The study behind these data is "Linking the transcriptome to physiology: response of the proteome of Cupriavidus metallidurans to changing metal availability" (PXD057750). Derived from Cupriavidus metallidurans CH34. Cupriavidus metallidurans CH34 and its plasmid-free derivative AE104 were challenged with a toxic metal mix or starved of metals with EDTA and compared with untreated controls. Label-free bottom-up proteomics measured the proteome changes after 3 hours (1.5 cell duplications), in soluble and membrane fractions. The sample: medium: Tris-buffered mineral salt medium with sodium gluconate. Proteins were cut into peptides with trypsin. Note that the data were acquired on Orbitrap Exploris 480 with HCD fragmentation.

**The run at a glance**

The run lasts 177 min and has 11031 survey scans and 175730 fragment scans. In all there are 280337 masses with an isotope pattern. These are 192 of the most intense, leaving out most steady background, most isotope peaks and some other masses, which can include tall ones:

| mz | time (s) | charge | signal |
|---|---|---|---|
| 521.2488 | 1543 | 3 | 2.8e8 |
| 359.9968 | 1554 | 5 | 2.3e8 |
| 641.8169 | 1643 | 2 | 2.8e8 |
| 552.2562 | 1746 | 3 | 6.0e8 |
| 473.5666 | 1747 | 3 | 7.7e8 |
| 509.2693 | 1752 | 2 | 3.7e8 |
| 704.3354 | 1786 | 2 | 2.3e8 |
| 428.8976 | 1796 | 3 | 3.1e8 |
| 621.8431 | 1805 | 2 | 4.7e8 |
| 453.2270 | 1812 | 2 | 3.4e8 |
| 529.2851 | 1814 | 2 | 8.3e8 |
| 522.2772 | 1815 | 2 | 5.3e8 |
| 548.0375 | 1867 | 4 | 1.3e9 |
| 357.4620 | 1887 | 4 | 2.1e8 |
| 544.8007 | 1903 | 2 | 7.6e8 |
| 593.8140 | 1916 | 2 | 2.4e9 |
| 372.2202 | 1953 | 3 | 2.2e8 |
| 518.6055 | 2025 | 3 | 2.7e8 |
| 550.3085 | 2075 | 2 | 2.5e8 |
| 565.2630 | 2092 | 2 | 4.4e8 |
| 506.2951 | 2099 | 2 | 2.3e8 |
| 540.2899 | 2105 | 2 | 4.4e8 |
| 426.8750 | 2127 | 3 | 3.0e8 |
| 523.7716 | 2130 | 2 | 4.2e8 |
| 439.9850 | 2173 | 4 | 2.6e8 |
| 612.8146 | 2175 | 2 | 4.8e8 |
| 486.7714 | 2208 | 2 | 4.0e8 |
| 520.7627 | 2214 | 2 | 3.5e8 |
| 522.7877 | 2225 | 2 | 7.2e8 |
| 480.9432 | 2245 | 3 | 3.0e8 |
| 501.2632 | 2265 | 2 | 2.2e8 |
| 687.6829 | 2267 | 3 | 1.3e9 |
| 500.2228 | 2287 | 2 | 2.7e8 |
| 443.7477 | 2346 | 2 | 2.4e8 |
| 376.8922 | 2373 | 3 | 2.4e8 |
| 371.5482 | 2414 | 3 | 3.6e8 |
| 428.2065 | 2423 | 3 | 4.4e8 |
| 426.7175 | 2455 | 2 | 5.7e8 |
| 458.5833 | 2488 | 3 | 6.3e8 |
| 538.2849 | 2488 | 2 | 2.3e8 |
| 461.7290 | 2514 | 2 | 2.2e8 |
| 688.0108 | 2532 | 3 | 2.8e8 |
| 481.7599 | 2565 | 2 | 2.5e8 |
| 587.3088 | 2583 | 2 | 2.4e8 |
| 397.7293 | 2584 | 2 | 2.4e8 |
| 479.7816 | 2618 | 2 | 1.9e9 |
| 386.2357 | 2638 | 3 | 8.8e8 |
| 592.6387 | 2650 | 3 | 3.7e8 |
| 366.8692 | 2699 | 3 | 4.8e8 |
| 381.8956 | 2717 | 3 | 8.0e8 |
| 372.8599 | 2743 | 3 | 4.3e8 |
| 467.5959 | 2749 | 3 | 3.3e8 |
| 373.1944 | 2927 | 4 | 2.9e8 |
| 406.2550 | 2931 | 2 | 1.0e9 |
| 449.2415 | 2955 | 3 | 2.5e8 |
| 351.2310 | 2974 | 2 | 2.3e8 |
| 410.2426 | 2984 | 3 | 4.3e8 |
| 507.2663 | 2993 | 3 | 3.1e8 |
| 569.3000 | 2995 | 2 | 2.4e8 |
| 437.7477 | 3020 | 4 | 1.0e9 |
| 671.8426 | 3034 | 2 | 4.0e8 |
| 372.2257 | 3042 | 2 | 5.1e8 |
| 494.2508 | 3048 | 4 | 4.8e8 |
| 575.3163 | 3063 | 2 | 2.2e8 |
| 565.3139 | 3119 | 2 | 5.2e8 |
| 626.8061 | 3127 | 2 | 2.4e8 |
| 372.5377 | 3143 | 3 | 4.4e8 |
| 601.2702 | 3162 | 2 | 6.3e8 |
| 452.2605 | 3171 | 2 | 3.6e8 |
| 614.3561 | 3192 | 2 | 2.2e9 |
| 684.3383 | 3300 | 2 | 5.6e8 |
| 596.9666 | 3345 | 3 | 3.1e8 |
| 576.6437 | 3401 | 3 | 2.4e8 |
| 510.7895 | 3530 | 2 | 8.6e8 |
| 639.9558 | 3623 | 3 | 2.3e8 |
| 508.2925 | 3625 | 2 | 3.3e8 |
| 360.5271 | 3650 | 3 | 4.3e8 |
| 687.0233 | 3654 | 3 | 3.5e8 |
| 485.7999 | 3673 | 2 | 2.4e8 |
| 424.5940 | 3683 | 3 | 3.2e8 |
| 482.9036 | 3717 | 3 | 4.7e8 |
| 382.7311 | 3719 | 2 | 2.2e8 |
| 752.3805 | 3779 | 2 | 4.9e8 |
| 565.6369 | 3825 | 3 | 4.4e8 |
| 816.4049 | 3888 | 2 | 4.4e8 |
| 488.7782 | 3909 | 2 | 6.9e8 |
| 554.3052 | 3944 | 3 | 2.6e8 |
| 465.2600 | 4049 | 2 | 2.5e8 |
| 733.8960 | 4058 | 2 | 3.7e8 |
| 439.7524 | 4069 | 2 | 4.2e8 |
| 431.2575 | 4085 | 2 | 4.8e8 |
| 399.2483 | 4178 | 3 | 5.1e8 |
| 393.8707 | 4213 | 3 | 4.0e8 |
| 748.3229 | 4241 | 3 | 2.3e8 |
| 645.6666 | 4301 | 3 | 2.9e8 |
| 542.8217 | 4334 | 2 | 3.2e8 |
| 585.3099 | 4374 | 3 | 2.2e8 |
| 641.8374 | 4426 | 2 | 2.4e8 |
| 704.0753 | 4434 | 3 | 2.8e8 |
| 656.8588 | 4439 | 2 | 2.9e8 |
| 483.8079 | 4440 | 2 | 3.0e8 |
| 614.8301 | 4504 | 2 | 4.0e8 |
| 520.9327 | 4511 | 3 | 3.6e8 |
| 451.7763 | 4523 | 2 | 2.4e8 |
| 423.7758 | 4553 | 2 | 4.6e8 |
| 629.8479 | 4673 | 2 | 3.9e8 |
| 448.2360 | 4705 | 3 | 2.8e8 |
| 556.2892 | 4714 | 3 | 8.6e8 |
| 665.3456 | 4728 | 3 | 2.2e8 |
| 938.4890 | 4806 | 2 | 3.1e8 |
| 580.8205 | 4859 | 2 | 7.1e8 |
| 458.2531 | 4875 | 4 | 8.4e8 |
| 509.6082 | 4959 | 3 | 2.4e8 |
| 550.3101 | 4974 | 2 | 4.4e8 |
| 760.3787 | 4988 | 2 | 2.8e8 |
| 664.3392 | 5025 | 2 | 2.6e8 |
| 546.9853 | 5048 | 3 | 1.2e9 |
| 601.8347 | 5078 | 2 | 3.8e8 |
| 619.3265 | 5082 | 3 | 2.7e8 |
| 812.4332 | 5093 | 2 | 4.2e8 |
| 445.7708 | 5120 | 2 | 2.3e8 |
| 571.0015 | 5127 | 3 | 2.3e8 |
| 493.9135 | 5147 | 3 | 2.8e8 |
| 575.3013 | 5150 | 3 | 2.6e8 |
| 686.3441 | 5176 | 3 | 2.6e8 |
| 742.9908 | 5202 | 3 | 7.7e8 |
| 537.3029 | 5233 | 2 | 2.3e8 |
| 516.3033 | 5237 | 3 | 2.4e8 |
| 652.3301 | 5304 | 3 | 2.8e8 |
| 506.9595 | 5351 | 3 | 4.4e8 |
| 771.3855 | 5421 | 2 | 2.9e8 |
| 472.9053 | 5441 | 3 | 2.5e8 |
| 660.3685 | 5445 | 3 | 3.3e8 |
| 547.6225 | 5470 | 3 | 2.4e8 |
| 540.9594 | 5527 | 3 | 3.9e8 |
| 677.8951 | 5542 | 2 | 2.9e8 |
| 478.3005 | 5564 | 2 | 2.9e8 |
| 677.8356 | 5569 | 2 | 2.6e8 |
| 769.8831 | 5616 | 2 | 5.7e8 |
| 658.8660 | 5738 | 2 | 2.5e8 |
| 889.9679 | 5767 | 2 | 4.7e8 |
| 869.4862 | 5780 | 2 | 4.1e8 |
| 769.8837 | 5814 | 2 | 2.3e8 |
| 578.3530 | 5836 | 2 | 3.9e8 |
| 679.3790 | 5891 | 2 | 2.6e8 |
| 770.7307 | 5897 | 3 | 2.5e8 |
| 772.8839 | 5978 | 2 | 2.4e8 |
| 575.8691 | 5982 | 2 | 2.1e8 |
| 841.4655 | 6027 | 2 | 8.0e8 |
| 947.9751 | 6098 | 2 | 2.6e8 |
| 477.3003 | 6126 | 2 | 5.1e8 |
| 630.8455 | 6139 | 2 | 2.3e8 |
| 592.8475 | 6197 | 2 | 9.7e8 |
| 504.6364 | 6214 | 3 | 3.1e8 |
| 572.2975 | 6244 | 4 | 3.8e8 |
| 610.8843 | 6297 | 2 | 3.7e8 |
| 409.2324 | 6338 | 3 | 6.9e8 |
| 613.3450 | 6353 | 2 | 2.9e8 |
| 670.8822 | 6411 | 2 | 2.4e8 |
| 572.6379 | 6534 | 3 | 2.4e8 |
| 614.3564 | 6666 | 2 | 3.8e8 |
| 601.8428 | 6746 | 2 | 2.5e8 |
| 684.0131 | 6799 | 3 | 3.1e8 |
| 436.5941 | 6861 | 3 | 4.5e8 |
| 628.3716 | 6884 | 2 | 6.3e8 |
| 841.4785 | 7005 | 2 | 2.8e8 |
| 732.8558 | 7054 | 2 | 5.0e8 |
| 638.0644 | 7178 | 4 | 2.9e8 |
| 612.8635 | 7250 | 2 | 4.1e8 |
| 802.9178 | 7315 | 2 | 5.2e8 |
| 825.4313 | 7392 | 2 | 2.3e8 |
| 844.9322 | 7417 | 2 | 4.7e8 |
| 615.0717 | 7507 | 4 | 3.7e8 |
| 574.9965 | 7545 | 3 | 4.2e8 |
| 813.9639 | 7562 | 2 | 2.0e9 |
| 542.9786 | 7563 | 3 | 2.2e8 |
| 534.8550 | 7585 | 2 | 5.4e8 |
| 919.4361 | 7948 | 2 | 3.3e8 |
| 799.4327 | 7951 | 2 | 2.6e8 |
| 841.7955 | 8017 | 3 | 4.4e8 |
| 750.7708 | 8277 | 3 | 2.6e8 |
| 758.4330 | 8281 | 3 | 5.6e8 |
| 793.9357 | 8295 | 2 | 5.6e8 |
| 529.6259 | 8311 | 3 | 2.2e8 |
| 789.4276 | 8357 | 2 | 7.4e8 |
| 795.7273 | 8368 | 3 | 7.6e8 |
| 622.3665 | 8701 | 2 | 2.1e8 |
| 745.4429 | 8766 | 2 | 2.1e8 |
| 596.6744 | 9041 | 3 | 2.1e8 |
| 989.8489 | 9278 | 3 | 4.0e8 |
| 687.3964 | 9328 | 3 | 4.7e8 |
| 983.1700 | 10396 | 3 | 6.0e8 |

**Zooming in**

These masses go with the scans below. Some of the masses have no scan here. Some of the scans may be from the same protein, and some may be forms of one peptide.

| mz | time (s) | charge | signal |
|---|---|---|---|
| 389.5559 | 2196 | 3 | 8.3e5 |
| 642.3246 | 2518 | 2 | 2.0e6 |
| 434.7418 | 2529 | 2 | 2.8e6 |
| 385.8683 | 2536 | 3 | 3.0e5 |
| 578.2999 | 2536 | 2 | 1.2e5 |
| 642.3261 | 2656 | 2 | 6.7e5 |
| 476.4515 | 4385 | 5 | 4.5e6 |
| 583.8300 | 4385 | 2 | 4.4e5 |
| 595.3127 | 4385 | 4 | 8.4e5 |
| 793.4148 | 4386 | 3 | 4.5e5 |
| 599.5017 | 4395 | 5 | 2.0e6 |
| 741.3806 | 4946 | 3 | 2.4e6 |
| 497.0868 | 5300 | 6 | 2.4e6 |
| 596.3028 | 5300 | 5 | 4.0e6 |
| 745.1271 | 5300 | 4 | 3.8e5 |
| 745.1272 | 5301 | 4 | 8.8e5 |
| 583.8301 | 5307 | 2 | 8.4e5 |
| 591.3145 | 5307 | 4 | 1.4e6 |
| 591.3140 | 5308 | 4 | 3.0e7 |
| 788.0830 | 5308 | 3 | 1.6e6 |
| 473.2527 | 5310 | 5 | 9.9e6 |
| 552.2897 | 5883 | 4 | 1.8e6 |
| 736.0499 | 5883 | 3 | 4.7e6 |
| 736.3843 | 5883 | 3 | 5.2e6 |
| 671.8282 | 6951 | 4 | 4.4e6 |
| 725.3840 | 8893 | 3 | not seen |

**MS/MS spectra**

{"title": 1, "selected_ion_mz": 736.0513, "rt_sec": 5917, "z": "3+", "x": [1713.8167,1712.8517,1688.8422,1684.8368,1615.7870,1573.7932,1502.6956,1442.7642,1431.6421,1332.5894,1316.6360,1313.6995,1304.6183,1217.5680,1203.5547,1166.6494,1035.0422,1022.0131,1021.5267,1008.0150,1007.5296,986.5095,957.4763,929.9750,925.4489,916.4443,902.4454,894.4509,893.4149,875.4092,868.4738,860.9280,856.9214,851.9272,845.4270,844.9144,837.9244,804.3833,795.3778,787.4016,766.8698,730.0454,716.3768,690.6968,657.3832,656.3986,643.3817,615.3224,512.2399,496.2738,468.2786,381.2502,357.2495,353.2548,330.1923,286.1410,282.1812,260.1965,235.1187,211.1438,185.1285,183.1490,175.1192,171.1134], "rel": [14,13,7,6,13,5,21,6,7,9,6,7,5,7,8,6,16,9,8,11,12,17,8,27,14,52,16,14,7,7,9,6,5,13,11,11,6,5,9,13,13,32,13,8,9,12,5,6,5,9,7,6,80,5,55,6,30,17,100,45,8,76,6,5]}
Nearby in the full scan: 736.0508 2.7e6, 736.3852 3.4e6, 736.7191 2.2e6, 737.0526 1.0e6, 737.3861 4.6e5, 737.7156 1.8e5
Leading candidate: HPLAVDMEFAARPDGLEPLK
Reliability: high
Other candidates: none in contention
Source protein: Substrate-binding region of ABC-type glycine betaine transport system: QATfamily (Rmet_0800, Q1LQ90)
Peak annotations: 171.1134 [AV internal] | 183.1490 [PL-CO internal] | 185.1285 [LA internal] | 211.1438 [PL internal] | 235.1187 [b2+] | 260.1965 [y2+] | 282.1812 [PLA internal] | 286.1410 [AVD internal] | 330.1923 [b3-H2O+] | 357.2495 [y3+] | 381.2502 [PLAV internal] | 468.2786 [y4-H2O+] | 496.2738 [PLAVD internal] | 615.3224 [b6-H2O+] | 656.3986 [y6+] | 730.0454 [precursor-H2O+++] | 766.8698 [b14-H2O++] | 787.4016 [y14++] | 795.3778 [b15-H2O++] | 804.3833 [b15++] | 844.9144 [y15++] | 851.9272 [b16-H2O++] | 860.9280 [b16++] | 868.4738 [y8+] | 875.4092 [b8-H2O+] | 893.4149 [b8+] | 894.4509 [y16++] | 916.4443 [b17-H2O++] | 925.4489 [b17++] | 929.9750 [y17++] | 986.5095 [y18++] | 1022.0131 [b19-NH3++] | 1035.0422 [y19++] | 1166.6494 [y11+] | 1313.6995 [y12+] | 1442.7642 [y13+] | 1573.7932 [y14+] | 1688.8422 [y15+]

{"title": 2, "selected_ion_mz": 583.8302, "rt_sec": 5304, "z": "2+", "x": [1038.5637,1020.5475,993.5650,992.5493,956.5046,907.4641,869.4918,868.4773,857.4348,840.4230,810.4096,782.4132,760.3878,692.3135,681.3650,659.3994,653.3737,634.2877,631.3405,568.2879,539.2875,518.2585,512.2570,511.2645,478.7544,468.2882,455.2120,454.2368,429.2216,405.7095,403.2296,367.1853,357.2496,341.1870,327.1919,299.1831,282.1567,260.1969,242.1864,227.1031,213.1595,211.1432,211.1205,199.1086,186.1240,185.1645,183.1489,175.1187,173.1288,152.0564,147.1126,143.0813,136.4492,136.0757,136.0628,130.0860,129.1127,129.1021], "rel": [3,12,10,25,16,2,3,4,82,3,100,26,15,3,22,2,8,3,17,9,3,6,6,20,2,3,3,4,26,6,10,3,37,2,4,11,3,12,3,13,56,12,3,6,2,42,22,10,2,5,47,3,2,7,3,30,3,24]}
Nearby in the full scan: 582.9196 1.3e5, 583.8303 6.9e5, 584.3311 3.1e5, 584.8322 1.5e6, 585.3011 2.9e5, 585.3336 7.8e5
Against scan 1, this peptide measures about 1039.49 Da lighter. Shared peaks include that scan's y2+, y3+ and y8+. Shifted by that mass, divided by the ion's charge: that scan's b16++ to 341.1870 (b7++ here), b17++ to 405.7095 (b8++ here).
Leading candidate: AARPDGLEPLK
Reliability: high
Other candidates: none in contention
Source protein: Substrate-binding region of ABC-type glycine betaine transport system: QATfamily (Rmet_0800, Q1LQ90)
Peak annotations: 129.1021 [y1-H2O+] | 129.1127 [immonium R] | 130.0860 [y1-NH3+] | 143.0813 [b2+] | 147.1126 [y1+] | 183.1489 [PL-CO internal] | 199.1086 [EP-CO internal] | 211.1432 [PL internal] | 227.1031 [EP internal] | 242.1864 [y2-H2O+] | 260.1969 [y2+] | 282.1567 [b3-NH3+] | 299.1831 [b3+] | 341.1870 [b7++] | 357.2496 [y3+] | 405.7095 [b8++] | 454.2368 [b9++] | 511.2645 [b5+] | 568.2879 [b6+] | 653.3737 [a7+] | 681.3650 [b7+] | 782.4132 [a8+] | 810.4096 [b8+] | 868.4773 [y8+] | 907.4641 [b9+] | 992.5493 [a10+] | 1020.5475 [b10+]

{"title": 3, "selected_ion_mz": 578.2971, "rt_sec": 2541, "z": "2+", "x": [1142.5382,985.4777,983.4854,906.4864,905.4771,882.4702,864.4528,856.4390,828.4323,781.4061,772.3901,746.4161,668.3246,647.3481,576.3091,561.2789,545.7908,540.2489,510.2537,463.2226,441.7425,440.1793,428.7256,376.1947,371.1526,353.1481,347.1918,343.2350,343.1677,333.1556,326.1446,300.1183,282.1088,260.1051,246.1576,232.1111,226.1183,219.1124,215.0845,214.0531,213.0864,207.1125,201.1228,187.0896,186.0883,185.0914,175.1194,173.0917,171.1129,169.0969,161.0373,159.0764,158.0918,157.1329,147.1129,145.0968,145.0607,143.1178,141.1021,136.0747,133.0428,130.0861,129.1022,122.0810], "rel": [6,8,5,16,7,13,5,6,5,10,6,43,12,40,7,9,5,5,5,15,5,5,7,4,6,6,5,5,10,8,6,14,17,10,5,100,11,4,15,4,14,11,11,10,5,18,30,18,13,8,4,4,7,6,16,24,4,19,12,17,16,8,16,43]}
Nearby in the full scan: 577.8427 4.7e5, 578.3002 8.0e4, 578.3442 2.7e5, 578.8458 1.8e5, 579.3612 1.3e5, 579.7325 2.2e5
Leading candidate: TATTLSAYAEK
Reliability: fairly high
Other candidates: none in contention
Source protein: Substrate-binding region of ABC-type glycine betaine transport system: QATfamily (Rmet_0800, Q1LQ90)
Peak annotations: 129.1022 [y1-H2O+] | 130.0861 [y1-NH3+] | 136.0747 [immonium Y] | 145.0968 [a2+] | 147.1129 [y1+] | 173.0917 [b2+] | 347.1918 [y3+] | 510.2537 [y4+] | 668.3246 [y6+] | 781.4061 [y7+] | 864.4528 [y8-H2O+]

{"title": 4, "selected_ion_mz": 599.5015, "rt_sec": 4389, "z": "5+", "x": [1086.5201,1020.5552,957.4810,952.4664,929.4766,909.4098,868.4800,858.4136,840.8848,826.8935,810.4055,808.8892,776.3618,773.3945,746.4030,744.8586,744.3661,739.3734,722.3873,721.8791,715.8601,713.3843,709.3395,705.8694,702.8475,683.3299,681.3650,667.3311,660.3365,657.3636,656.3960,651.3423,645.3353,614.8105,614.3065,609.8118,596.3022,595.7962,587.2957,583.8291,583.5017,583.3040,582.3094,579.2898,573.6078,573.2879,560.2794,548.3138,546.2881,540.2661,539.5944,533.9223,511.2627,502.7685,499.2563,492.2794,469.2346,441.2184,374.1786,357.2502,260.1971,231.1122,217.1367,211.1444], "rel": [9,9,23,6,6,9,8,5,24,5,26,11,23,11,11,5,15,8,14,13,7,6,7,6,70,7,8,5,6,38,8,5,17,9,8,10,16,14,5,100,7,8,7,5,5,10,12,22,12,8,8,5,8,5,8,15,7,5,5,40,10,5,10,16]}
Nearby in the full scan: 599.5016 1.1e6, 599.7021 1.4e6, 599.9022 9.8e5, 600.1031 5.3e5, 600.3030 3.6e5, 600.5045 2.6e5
Against scan 1, this peptide measures about 787.34 Da heavier. The peaks in common include scan 1's y2+, y3+, y6+ and y8+.
Leading candidate: ADGEDKRHPLAVDM(ox)EFAARPDGLEPLK
Reliability: high
Other candidates: none in contention
Source protein: Substrate-binding region of ABC-type glycine betaine transport system: QATfamily (Rmet_0800, Q1LQ90)
Peak annotations: 211.1444 [PL internal] | 260.1971 [y2+] | 357.2502 [y3+] | 548.3138 [y10++] | 560.2794 [b10++] | 583.8291 [y11++] | 595.7962 [b11++] | 596.3022 [b11++ M+1] | 645.3353 [b12++] | 656.3960 [y6+] | 657.3636 [y12++] | 702.8475 [b13++] | 709.3395 [b19+++] | 721.8791 [y13++] | 722.3873 [y13++ M+1] | 776.3618 [b14++] | 840.8848 [b15++] | 868.4800 [y8+] | 909.4098 [b8+]

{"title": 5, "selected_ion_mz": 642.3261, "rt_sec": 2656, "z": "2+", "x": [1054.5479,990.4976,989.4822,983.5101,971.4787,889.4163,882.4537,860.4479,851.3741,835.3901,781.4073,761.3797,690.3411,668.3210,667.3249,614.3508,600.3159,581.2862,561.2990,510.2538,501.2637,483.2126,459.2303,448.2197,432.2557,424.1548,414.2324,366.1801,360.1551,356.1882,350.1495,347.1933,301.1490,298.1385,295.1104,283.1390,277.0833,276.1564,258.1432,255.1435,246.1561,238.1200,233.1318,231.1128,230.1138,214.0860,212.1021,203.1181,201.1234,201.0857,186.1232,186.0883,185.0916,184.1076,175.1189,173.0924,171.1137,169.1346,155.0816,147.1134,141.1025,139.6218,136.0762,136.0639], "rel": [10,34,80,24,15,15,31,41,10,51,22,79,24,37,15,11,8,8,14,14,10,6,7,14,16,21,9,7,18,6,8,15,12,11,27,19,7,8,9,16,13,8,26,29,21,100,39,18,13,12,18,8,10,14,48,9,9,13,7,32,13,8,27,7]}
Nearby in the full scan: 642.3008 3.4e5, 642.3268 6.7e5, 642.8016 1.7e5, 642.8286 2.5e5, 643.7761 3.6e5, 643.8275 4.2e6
Compared with scan 3, the neutral mass is about 128.06 Da heavier. The peaks in common include scan 3's y1+, y3+, y4+, y6+ and y7+. Shifted by that mass: that scan's b2+ to 301.1490 (b4+ here).
Leading candidate: AGTATTLSAYAEK
Reliability: high
Other candidates: none in contention
Source protein: Substrate-binding region of ABC-type glycine betaine transport system: QATfamily (Rmet_0800, Q1LQ90)
Peak annotations: 136.0762 [immonium Y] | 147.1134 [y1+] | 212.1021 [b3-H2O+] | 230.1138 [b3+] | 258.1432 [y2-H2O+] | 276.1564 [y2+] | 283.1390 [b4-H2O+] | 301.1490 [b4+] | 347.1933 [y3+] | 510.2538 [y4+] | 581.2862 [y5+] | 668.3210 [y6+] | 781.4073 [y7+] | 882.4537 [y8+] | 983.5101 [y9+] | 990.4976 [b11-H2O+] | 1054.5479 [y10+]
Looks chimeric with: FM(ox)EVAEEVSAR/2 at m/z 642.30, with 175.1189 [y1+] | 246.1561 [y2+] | 295.1104 [b2+] | 424.1548 [b3+] | 432.2557 [y4+] | 561.2990 [y5+] | 690.3411 [y6+] | 761.3797 [y7+] | 860.4479 [y8+]

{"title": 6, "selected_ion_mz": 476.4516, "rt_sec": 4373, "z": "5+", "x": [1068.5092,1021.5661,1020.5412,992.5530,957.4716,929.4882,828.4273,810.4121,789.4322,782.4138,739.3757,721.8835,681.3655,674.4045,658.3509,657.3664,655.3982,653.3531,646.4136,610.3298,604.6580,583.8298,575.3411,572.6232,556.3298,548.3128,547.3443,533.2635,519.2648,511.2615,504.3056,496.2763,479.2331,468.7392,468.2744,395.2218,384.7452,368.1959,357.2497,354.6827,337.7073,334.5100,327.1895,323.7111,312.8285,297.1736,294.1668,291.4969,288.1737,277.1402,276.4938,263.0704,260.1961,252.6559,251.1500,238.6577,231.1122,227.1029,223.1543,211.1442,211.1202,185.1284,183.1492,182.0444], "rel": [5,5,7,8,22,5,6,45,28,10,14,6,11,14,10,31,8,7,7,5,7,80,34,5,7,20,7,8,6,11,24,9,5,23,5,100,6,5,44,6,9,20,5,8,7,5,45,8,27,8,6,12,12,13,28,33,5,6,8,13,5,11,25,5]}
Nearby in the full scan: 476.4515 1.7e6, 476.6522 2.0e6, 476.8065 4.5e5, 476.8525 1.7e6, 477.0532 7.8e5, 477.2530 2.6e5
Compared with scan 4, this peptide measures about 615.25 Da lighter. Shared peaks include scan 4's y2+, y3+, y10++, y11++, y12++ and y13++. Shifted by that mass, divided by the ion's charge: scan 4's b8+ to 294.1668 (b2+ here), b10++ to 252.6559 (b4++ here), b11++ to 288.1737 (b5++ here), b12++ to 337.7073 (b6++ here), b13++ to 395.2218 (b7++ here).
Leading candidate: RHPLAVDM(ox)EFAARPDGLEPLK
Reliability: high
Other candidates: none in contention
Source protein: Substrate-binding region of ABC-type glycine betaine transport system: QATfamily (Rmet_0800, Q1LQ90)
Peak annotations: 183.1492 [PL-CO internal] | 185.1284 [LA internal] | 211.1442 [PL internal] | 227.1029 [EP internal] | 252.6559 [b4++] | 260.1961 [y2+] | 263.0704 [DM(ox) internal] | 277.1402 [b2-NH3+] | 288.1737 [b5++] | 294.1668 [b2+] | 312.8285 [b8+++] | 337.7073 [b6++] | 357.2497 [y3+] | 395.2218 [b7++] | 468.7392 [b8++] | 496.2763 [PLAVD internal] | 504.3056 [b4+] | 533.2635 [b9++] | 547.3443 [a5+] | 548.3128 [y10++] | 575.3411 [b5+] | 583.8298 [y11++] | 646.4136 [a6+] | 657.3664 [y12++] | 674.4045 [b6+] | 721.8835 [y13++] | 789.4322 [b7+]

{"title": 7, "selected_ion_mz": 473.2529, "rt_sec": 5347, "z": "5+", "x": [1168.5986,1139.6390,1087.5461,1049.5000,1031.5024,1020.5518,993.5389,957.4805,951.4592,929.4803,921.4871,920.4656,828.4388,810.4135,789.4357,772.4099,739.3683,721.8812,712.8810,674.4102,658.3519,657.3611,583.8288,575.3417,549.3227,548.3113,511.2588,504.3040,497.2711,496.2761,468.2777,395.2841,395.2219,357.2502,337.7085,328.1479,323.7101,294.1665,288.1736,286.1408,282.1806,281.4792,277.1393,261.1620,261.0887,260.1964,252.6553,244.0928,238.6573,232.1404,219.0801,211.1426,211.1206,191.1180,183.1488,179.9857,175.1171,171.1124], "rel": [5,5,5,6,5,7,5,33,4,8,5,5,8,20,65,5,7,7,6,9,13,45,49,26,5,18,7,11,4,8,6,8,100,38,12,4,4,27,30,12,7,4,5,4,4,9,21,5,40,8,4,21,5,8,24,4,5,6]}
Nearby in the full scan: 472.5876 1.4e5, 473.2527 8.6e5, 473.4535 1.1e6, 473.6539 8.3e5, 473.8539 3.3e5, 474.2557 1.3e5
Against scan 6, this peptide measures about 15.99 Da lighter. Recurring here: that scan's b7+, b7++, y2+, y3+, y10++, y11++, y12++ and y13++.
Leading candidate: RHPLAVDMEFAARPDGLEPLK
Reliability: high
Other candidates: none in contention
Source protein: Substrate-binding region of ABC-type glycine betaine transport system: QATfamily (Rmet_0800, Q1LQ90)
Peak annotations: 171.1124 [AV internal] | 183.1488 [PL-CO internal] | 211.1426 [PL internal] | 252.6553 [b4++] | 260.1964 [y2+] | 261.0887 [ME internal] | 277.1393 [b2-NH3+] | 282.1806 [PLA internal] | 286.1408 [AVD internal] | 288.1736 [b5++] | 294.1665 [b2+] | 337.7085 [b6++] | 357.2502 [y3+] | 395.2219 [b7++] | 468.2777 [y4-H2O+] | 496.2761 [PLAVD internal] | 504.3040 [b4+] | 548.3113 [y10++] | 575.3417 [b5+] | 583.8288 [y11++] | 657.3611 [y12++] | 674.4102 [b6+] | 712.8810 [y13-H2O++] | 721.8812 [y13++] | 772.4099 [b7-NH3+] | 789.4357 [b7+] | 920.4656 [b8+] | 1031.5024 [b9-H2O+]

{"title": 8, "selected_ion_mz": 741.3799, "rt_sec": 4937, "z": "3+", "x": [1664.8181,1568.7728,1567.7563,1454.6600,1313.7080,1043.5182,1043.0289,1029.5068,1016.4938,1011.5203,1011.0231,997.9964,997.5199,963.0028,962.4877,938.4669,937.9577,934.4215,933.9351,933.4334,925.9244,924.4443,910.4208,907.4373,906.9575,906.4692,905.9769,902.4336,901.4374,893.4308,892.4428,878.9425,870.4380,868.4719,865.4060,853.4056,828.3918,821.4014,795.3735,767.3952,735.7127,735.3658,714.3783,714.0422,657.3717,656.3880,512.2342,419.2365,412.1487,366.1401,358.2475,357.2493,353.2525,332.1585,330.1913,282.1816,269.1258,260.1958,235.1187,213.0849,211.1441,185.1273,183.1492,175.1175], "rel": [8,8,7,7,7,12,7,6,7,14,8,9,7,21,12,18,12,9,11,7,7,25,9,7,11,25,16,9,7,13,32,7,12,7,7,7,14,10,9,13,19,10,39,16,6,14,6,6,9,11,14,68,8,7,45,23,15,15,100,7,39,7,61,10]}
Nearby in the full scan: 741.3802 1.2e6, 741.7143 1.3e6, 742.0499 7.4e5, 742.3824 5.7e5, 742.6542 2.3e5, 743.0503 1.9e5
Against scan 1, the neutral mass is about 15.99 Da heavier. Shared peaks include scan 1's b2+, y2+, y3+, y6+, y8+ and y12+. Moved by the same mass, divided by the ion's charge: scan 1's b17++ to 933.4334, y16++ to 902.4336, y17++ to 937.9577, y19++ to 1043.0289.
Leading candidate: HPLAVDM(ox)EFAARPDGLEPLK
Reliability: fairly high
Other candidates: none in contention
Source protein: Substrate-binding region of ABC-type glycine betaine transport system: QATfamily (Rmet_0800, Q1LQ90)
Peak annotations: 235.1187 [b2+] | 260.1958 [y2+] | 330.1913 [b3-H2O+] | 357.2493 [y3+] | 419.2365 [b4+] | 512.2342 [PDGLE internal] | 656.3880 [y6+] | 657.3717 [y12++] | 735.3658 [precursor-H2O+++] | 735.7127 [precursor-NH3+++] | 868.4719 [y8+] | 893.4308 [y16-H2O++] | 902.4336 [y16++] | 924.4443 [b17-H2O++] | 933.4334 [b17++] | 933.9351 [b17++ M+1] | 937.9577 [y17++] | 938.4669 [y17++ M+1] | 1011.0231 [y19-CH4SO++] | 1011.5203 [y19-CH4SO++ M+1] | 1029.5068 [b19-H2O++] | 1043.0289 [y19++] | 1313.7080 [y12+]

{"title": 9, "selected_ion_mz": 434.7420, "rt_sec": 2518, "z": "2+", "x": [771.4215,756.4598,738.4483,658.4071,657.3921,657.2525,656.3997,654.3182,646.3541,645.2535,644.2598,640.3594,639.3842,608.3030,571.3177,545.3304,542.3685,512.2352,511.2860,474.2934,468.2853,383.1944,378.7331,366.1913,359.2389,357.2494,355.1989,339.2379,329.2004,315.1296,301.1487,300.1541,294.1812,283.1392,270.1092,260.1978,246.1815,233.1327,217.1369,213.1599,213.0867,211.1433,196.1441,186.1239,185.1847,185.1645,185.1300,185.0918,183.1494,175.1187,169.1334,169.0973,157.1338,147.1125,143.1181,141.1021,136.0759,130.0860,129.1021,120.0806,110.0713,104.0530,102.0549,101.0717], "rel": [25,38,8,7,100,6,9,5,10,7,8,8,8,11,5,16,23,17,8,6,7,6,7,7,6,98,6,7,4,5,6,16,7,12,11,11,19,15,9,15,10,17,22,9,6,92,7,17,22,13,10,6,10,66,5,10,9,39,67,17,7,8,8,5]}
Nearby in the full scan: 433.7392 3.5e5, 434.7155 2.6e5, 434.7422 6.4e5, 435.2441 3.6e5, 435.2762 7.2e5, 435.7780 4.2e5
Against scan 2, the neutral mass is about 298.18 Da lighter. Recurring here: scan 2's y1+, y2+ and y3+. Shifted by that mass: scan 2's b5+ to 213.0867 (b2+ here), b6+ to 270.1092 (b3+ here), b7+ to 383.1944 (b4+ here), b8+ to 512.2352 (b5+ here).
Leading candidate: PDGLEPLK
Reliability: high
Other candidates: none in contention
Source protein: Substrate-binding region of ABC-type glycine betaine transport system: QATfamily (Rmet_0800, Q1LQ90)
Peak annotations: 102.0549 [immonium E] | 129.1021 [y1-H2O+] | 130.0860 [y1-NH3+] | 147.1125 [y1+] | 185.0918 [a2+] | 213.0867 [b2+] | 260.1978 [y2+] | 270.1092 [b3+] | 300.1541 [GLE internal] | 339.2379 [y3-H2O+] | 355.1989 [a4+] | 357.2494 [y3+] | 383.1944 [b4+] | 468.2853 [y4-H2O+] | 512.2352 [b5+] | 656.3997 [y6+] | 771.4215 [y7+]

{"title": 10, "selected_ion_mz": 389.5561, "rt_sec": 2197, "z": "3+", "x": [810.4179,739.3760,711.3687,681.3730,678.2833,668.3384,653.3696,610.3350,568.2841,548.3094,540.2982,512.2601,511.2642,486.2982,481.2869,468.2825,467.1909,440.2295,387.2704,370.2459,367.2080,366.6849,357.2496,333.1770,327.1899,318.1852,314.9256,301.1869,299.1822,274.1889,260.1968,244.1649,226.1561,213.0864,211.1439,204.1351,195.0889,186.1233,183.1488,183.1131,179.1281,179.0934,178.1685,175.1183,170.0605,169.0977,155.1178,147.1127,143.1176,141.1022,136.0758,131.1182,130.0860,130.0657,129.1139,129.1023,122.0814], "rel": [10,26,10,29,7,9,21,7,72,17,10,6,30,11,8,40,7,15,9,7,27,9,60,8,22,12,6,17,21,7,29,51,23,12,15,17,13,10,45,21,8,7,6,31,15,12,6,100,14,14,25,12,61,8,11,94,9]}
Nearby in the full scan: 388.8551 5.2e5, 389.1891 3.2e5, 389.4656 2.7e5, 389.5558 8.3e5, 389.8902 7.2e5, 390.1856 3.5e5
The same neutral mass as scan 2, at another charge, but 52 min earlier. Shared peaks include that scan's b3+, b5+, b6+, b7+, b8+, y1+, y2+ and y3+.
Leading candidate: AARPDGLEPLK
Reliability: high
Other candidates: none in contention
Source protein: Substrate-binding region of ABC-type glycine betaine transport system: QATfamily (Rmet_0800, Q1LQ90)
Peak annotations: 129.1023 [y1-H2O+] | 129.1139 [immonium R] | 130.0860 [y1-NH3+] | 147.1127 [y1+] | 179.1281 [y3++] | 183.1488 [PL-CO internal] | 211.1439 [PL internal] | 213.0864 [PD internal] | 260.1968 [y2+] | 299.1822 [b3+] | 357.2496 [y3+] | 468.2825 [y4-H2O+] | 486.2982 [y4+] | 511.2642 [b5+] | 548.3094 [y10++] | 568.2841 [b6+] | 653.3696 [a7+] | 681.3730 [b7+] | 810.4179 [b8+]

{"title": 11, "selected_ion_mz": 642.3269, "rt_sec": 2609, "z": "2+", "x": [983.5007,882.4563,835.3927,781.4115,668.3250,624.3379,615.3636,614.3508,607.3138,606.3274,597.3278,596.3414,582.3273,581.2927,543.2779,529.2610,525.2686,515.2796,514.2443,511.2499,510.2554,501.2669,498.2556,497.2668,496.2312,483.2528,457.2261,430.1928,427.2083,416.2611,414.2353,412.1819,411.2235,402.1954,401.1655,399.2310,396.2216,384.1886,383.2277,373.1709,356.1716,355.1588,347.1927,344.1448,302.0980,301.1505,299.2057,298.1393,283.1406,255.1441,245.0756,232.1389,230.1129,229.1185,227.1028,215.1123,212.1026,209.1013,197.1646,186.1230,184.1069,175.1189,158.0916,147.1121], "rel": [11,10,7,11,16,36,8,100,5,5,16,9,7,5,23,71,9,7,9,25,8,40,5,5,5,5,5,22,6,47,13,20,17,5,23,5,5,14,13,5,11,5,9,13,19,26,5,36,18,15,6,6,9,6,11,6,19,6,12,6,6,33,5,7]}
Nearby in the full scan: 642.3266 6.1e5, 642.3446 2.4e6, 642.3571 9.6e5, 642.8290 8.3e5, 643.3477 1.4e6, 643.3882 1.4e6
The same precursor as scan 5. The peaks in common include scan 5's y1+, y3+, y4+, y5+, y6+, y7+, y8+ and y9+.
Leading candidate: AGTATTLSAYAEK
Reliability: high
Other candidates: none in contention
Source protein: Substrate-binding region of ABC-type glycine betaine transport system: QATfamily (Rmet_0800, Q1LQ90)
Peak annotations: 147.1121 [y1+] | 212.1026 [b3-H2O+] | 230.1129 [b3+] | 283.1406 [b4-H2O+] | 301.1505 [b4+] | 347.1927 [y3+] | 384.1886 [b5-H2O+] | 402.1954 [b5+] | 483.2528 [y9-H2O++] | 510.2554 [y4+] | 581.2927 [y5+] | 668.3250 [y6+] | 781.4115 [y7+] | 882.4563 [y8+] | 983.5007 [y9+]

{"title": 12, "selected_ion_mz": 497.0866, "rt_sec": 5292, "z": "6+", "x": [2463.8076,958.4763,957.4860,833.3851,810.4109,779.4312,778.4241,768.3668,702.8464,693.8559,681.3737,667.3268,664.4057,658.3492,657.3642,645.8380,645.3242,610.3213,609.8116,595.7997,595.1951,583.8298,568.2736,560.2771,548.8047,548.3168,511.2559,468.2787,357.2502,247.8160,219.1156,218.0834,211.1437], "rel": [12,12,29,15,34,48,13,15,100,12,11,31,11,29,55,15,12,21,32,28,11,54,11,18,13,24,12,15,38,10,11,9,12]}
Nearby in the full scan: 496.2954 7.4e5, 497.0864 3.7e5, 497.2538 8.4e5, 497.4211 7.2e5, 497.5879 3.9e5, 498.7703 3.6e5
Against scan 4, this peptide measures about 16.00 Da lighter. Recurring here: that scan's b10++, b11++, b13++, y3+, y10++, y11++ and y12++. Shifted by that mass, divided by the ion's charge: scan 4's b14++ to 768.3668.
Leading candidate: ADGEDKRHPLAVDMEFAARPDGLEPLK
Reliability: fairly high
Other candidates: none in contention
Source protein: Substrate-binding region of ABC-type glycine betaine transport system: QATfamily (Rmet_0800, Q1LQ90)
Peak annotations: 211.1437 [PL internal] | 357.2502 [y3+] | 468.2787 [y4-H2O+] | 548.3168 [y10++] | 560.2771 [b10++] | 583.8298 [y11++] | 595.7997 [b11++] | 657.3642 [y12++] | 702.8464 [b13++] | 768.3668 [b14++]

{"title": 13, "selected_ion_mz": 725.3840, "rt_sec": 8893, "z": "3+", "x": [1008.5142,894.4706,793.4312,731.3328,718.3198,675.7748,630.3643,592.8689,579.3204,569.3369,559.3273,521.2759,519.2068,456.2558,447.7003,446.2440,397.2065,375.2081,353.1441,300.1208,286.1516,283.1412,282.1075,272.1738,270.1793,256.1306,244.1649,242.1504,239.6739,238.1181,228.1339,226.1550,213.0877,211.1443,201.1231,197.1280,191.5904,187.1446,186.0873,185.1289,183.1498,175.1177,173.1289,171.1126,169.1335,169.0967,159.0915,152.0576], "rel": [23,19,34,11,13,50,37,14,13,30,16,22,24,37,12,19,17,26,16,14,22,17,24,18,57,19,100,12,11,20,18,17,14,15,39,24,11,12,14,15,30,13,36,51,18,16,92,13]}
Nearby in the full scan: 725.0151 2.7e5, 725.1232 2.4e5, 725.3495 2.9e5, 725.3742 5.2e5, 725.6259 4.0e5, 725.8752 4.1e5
Leading candidate: GLVWLDPSAINNTYALAMPK
Reliability: high
Other candidates: none in contention
Source protein: Substrate-binding region of ABC-type glycine betaine transport system: QATfamily (Rmet_0800, Q1LQ90)
Peak annotations: 159.0915 [immonium W] | 171.1126 [b2+] | 185.1289 [AI internal] | 213.0877 [DP internal] | 226.1550 [y2-H2O+] | 228.1339 [IN internal] | 238.1181 [PSA-H2O internal] | 244.1649 [y2+] | 256.1306 [PSA internal] | 270.1793 [b3+] | 282.1075 [DPS-H2O internal] | 300.1208 [DPS internal] | 375.2081 [y3+] | 446.2440 [y4+] | 456.2558 [b4+] | 559.3273 [y5+] | 569.3369 [b5+] | 630.3643 [y6+] | 793.4312 [y7+] | 894.4706 [y8+] | 1008.5142 [y9+]

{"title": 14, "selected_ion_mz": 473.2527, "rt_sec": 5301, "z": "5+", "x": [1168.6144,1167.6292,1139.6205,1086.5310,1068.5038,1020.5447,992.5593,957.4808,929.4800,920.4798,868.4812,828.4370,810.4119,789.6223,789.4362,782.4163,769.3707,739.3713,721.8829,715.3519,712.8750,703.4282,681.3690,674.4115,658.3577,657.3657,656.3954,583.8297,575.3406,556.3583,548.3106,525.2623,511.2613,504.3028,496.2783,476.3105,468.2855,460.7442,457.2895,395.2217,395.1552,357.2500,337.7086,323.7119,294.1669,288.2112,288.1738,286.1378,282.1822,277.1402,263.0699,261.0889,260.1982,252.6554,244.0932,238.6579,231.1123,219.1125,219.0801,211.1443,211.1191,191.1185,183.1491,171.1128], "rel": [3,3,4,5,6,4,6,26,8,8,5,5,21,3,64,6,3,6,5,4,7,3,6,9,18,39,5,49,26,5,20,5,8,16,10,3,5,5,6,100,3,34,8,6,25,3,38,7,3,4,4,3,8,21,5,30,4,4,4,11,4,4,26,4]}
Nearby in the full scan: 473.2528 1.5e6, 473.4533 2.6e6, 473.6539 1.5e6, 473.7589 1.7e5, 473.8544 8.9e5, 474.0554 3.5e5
The same precursor as scan 7. The peaks in common include scan 7's b7++, b8+, y2+, y3+, y10++, y11++, y12++ and y13++.
Leading candidate: RHPLAVDMEFAARPDGLEPLK
Reliability: high
Other candidates: none in contention
Source protein: Substrate-binding region of ABC-type glycine betaine transport system: QATfamily (Rmet_0800, Q1LQ90)
Peak annotations: 171.1128 [AV internal] | 183.1491 [PL-CO internal] | 191.1185 [FA-CO internal] | 211.1443 [PL internal] | 219.1125 [FA internal] | 252.6554 [b4++] | 260.1982 [y2+] | 261.0889 [ME internal] | 277.1402 [b2-NH3+] | 282.1822 [PLA internal] | 286.1378 [AVD internal] | 288.1738 [b5++] | 294.1669 [b2+] | 337.7086 [b6++] | 357.2500 [y3+] | 395.2217 [b7++] | 460.7442 [b8++] | 468.2855 [y4-H2O+] | 476.3105 [a4+] | 496.2783 [PLAVD internal] | 504.3028 [b4+] | 525.2623 [b9++] | 548.3106 [y10++] | 575.3406 [b5+] | 583.8297 [y11++] | 656.3954 [y6+] | 657.3657 [y12++] | 674.4115 [b6+] | 712.8750 [y13-H2O++] | 721.8829 [y13++] | 789.4362 [b7+] | 868.4812 [y8+] | 920.4798 [b8+]

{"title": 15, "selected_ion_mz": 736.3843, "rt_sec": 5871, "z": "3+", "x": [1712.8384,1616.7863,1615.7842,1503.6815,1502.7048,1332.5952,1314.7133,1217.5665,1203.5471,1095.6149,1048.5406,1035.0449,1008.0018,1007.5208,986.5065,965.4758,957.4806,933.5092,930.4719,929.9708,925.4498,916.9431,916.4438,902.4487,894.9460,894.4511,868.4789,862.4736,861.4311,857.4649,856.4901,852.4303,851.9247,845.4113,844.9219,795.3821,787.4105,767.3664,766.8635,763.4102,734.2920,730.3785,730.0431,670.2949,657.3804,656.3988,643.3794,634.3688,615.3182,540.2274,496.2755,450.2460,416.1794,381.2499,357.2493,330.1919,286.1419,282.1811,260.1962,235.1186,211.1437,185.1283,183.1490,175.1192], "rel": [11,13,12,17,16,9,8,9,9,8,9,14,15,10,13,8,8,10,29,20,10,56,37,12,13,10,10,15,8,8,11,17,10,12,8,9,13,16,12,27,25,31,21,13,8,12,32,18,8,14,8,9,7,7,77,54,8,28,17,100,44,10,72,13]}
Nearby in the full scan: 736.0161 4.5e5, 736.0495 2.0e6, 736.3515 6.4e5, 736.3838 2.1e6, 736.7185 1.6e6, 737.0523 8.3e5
Leading candidate: HPLAVDMEFAARPDGLEPLK selected as M+1
Reliability: high
Other candidates: none in contention
Source protein: Substrate-binding region of ABC-type glycine betaine transport system: QATfamily (Rmet_0800, Q1LQ90)
Peak annotations: 183.1490 [PL-CO internal] | 185.1283 [LA internal] | 211.1437 [PL internal] | 235.1186 [b2+] | 260.1962 [y2+] | 282.1811 [PLA internal] | 286.1419 [AVD internal] | 330.1919 [b3-H2O+] | 357.2493 [y3+] | 381.2499 [PLAV internal] | 496.2755 [PLAVD internal] | 615.3182 [b6-H2O+] | 656.3988 [y6+] | 730.0431 [precursor-H2O+++] | 730.3785 [precursor-NH3+++] | 766.8635 [b14-H2O++] | 767.3664 [b14-NH3++] | 787.4105 [y14++] | 795.3821 [b15-H2O++] | 844.9219 [y15++] | 851.9247 [b16-H2O++] | 852.4303 [b16-H2O++ M+1] | 868.4789 [y8+] | 894.4511 [y16++] | 894.9460 [y16++ M+1] | 916.4438 [b17-H2O++] | 916.9431 [b17-NH3++] | 925.4498 [b17++] | 929.9708 [y17++] | 930.4719 [y17++ M+1] | 986.5065 [y18++] | 1035.0449 [y19++] | 1095.6149 [y10+]

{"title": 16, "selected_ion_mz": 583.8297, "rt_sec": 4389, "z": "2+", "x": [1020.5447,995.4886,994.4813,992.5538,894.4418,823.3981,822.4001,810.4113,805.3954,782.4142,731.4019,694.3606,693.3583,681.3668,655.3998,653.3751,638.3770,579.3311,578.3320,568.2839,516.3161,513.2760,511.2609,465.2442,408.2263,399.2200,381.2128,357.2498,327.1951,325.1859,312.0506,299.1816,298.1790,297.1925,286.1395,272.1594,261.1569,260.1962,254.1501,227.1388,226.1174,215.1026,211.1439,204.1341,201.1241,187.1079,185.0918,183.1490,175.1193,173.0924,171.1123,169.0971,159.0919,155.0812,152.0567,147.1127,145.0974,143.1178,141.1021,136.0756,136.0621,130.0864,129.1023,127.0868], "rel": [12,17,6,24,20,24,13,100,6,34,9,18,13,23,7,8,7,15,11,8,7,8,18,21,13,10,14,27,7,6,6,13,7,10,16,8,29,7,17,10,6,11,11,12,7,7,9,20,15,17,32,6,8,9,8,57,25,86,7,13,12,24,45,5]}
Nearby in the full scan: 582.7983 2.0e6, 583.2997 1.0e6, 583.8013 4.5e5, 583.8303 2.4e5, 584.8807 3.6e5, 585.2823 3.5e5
Same precursor as scan 2, but 15 min earlier. Shared peaks include that scan's b5+, b6+, b7+, b8+, b10+, y1+, y2+ and y3+.
Leading candidate: AARPDGLEPLK
Reliability: high
Other candidates: none in contention
Source protein: Substrate-binding region of ABC-type glycine betaine transport system: QATfamily (Rmet_0800, Q1LQ90)
Peak annotations: 129.1023 [y1-H2O+] | 130.0864 [y1-NH3+] | 147.1127 [y1+] | 260.1962 [y2+] | 286.1395 [DGL internal] | 299.1816 [b3+] | 357.2498 [y3+] | 511.2609 [b5+] | 568.2839 [b6+] | 653.3751 [a7+] | 681.3668 [b7+] | 782.4142 [a8+] | 810.4113 [b8+] | 992.5538 [a10+] | 1020.5447 [b10+]

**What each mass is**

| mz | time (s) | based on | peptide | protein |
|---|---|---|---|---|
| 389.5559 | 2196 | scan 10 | AARPDGLEPLK | Substrate-binding region of ABC-type glycine betaine transport system: QATfamily (Q1LQ90) |
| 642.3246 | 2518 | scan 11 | AGTATTLSAYAEK | Substrate-binding region of ABC-type glycine betaine transport system: QATfamily (Q1LQ90) |
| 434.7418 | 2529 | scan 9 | PDGLEPLK | Substrate-binding region of ABC-type glycine betaine transport system: QATfamily (Q1LQ90) |
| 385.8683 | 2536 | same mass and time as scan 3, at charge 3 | TATTLSAYAEK | Substrate-binding region of ABC-type glycine betaine transport system: QATfamily (Q1LQ90) |
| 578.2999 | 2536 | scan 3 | TATTLSAYAEK | Substrate-binding region of ABC-type glycine betaine transport system: QATfamily (Q1LQ90) |
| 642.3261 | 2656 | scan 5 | AGTATTLSAYAEK | Substrate-binding region of ABC-type glycine betaine transport system: QATfamily (Q1LQ90) |
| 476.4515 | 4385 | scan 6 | RHPLAVDM(ox)EFAARPDGLEPLK | Substrate-binding region of ABC-type glycine betaine transport system: QATfamily (Q1LQ90) |
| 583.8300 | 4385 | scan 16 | AARPDGLEPLK | Substrate-binding region of ABC-type glycine betaine transport system: QATfamily (Q1LQ90) |
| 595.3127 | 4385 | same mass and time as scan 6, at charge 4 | RHPLAVDM(ox)EFAARPDGLEPLK | Substrate-binding region of ABC-type glycine betaine transport system: QATfamily (Q1LQ90) |
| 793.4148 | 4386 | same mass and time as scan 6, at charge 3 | RHPLAVDM(ox)EFAARPDGLEPLK | Substrate-binding region of ABC-type glycine betaine transport system: QATfamily (Q1LQ90) |
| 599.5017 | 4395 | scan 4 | ADGEDKRHPLAVDM(ox)EFAARPDGLEPLK | Substrate-binding region of ABC-type glycine betaine transport system: QATfamily (Q1LQ90) |
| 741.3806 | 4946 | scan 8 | HPLAVDM(ox)EFAARPDGLEPLK | Substrate-binding region of ABC-type glycine betaine transport system: QATfamily (Q1LQ90) |
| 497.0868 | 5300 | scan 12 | ADGEDKRHPLAVDMEFAARPDGLEPLK | Substrate-binding region of ABC-type glycine betaine transport system: QATfamily (Q1LQ90) |
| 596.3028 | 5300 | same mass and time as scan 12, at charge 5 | ADGEDKRHPLAVDMEFAARPDGLEPLK | Substrate-binding region of ABC-type glycine betaine transport system: QATfamily (Q1LQ90) |
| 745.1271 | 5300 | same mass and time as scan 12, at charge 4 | ADGEDKRHPLAVDMEFAARPDGLEPLK | Substrate-binding region of ABC-type glycine betaine transport system: QATfamily (Q1LQ90) |
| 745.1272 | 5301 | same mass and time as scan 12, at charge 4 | ADGEDKRHPLAVDMEFAARPDGLEPLK | Substrate-binding region of ABC-type glycine betaine transport system: QATfamily (Q1LQ90) |
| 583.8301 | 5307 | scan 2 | AARPDGLEPLK | Substrate-binding region of ABC-type glycine betaine transport system: QATfamily (Q1LQ90) |
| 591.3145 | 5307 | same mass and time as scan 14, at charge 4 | RHPLAVDMEFAARPDGLEPLK | Substrate-binding region of ABC-type glycine betaine transport system: QATfamily (Q1LQ90) |
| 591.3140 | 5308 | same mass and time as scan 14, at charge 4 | RHPLAVDMEFAARPDGLEPLK | Substrate-binding region of ABC-type glycine betaine transport system: QATfamily (Q1LQ90) |
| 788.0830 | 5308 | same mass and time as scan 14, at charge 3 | RHPLAVDMEFAARPDGLEPLK | Substrate-binding region of ABC-type glycine betaine transport system: QATfamily (Q1LQ90) |
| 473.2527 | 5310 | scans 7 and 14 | RHPLAVDMEFAARPDGLEPLK | Substrate-binding region of ABC-type glycine betaine transport system: QATfamily (Q1LQ90) |
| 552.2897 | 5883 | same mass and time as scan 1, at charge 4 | HPLAVDMEFAARPDGLEPLK | Substrate-binding region of ABC-type glycine betaine transport system: QATfamily (Q1LQ90) |
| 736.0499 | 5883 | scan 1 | HPLAVDMEFAARPDGLEPLK | Substrate-binding region of ABC-type glycine betaine transport system: QATfamily (Q1LQ90) |
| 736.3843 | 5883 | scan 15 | HPLAVDMEFAARPDGLEPLK selected as M+1 | Substrate-binding region of ABC-type glycine betaine transport system: QATfamily (Q1LQ90) |
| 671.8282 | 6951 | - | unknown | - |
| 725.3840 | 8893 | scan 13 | GLVWLDPSAINNTYALAMPK | Substrate-binding region of ABC-type glycine betaine transport system: QATfamily (Q1LQ90) |

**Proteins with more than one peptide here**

- Scans 1, 2, 3, 4, 5, 6, 7, 8, 9, 10, 11, 12, 13, 14, 15 and 16: 8 peptides of Substrate-binding region of ABC-type glycine betaine transport system: QATfamily (Rmet_0800, Q1LQ90). These scans cover residues 133-152, 155-167 and 170-196 of its 316 residues.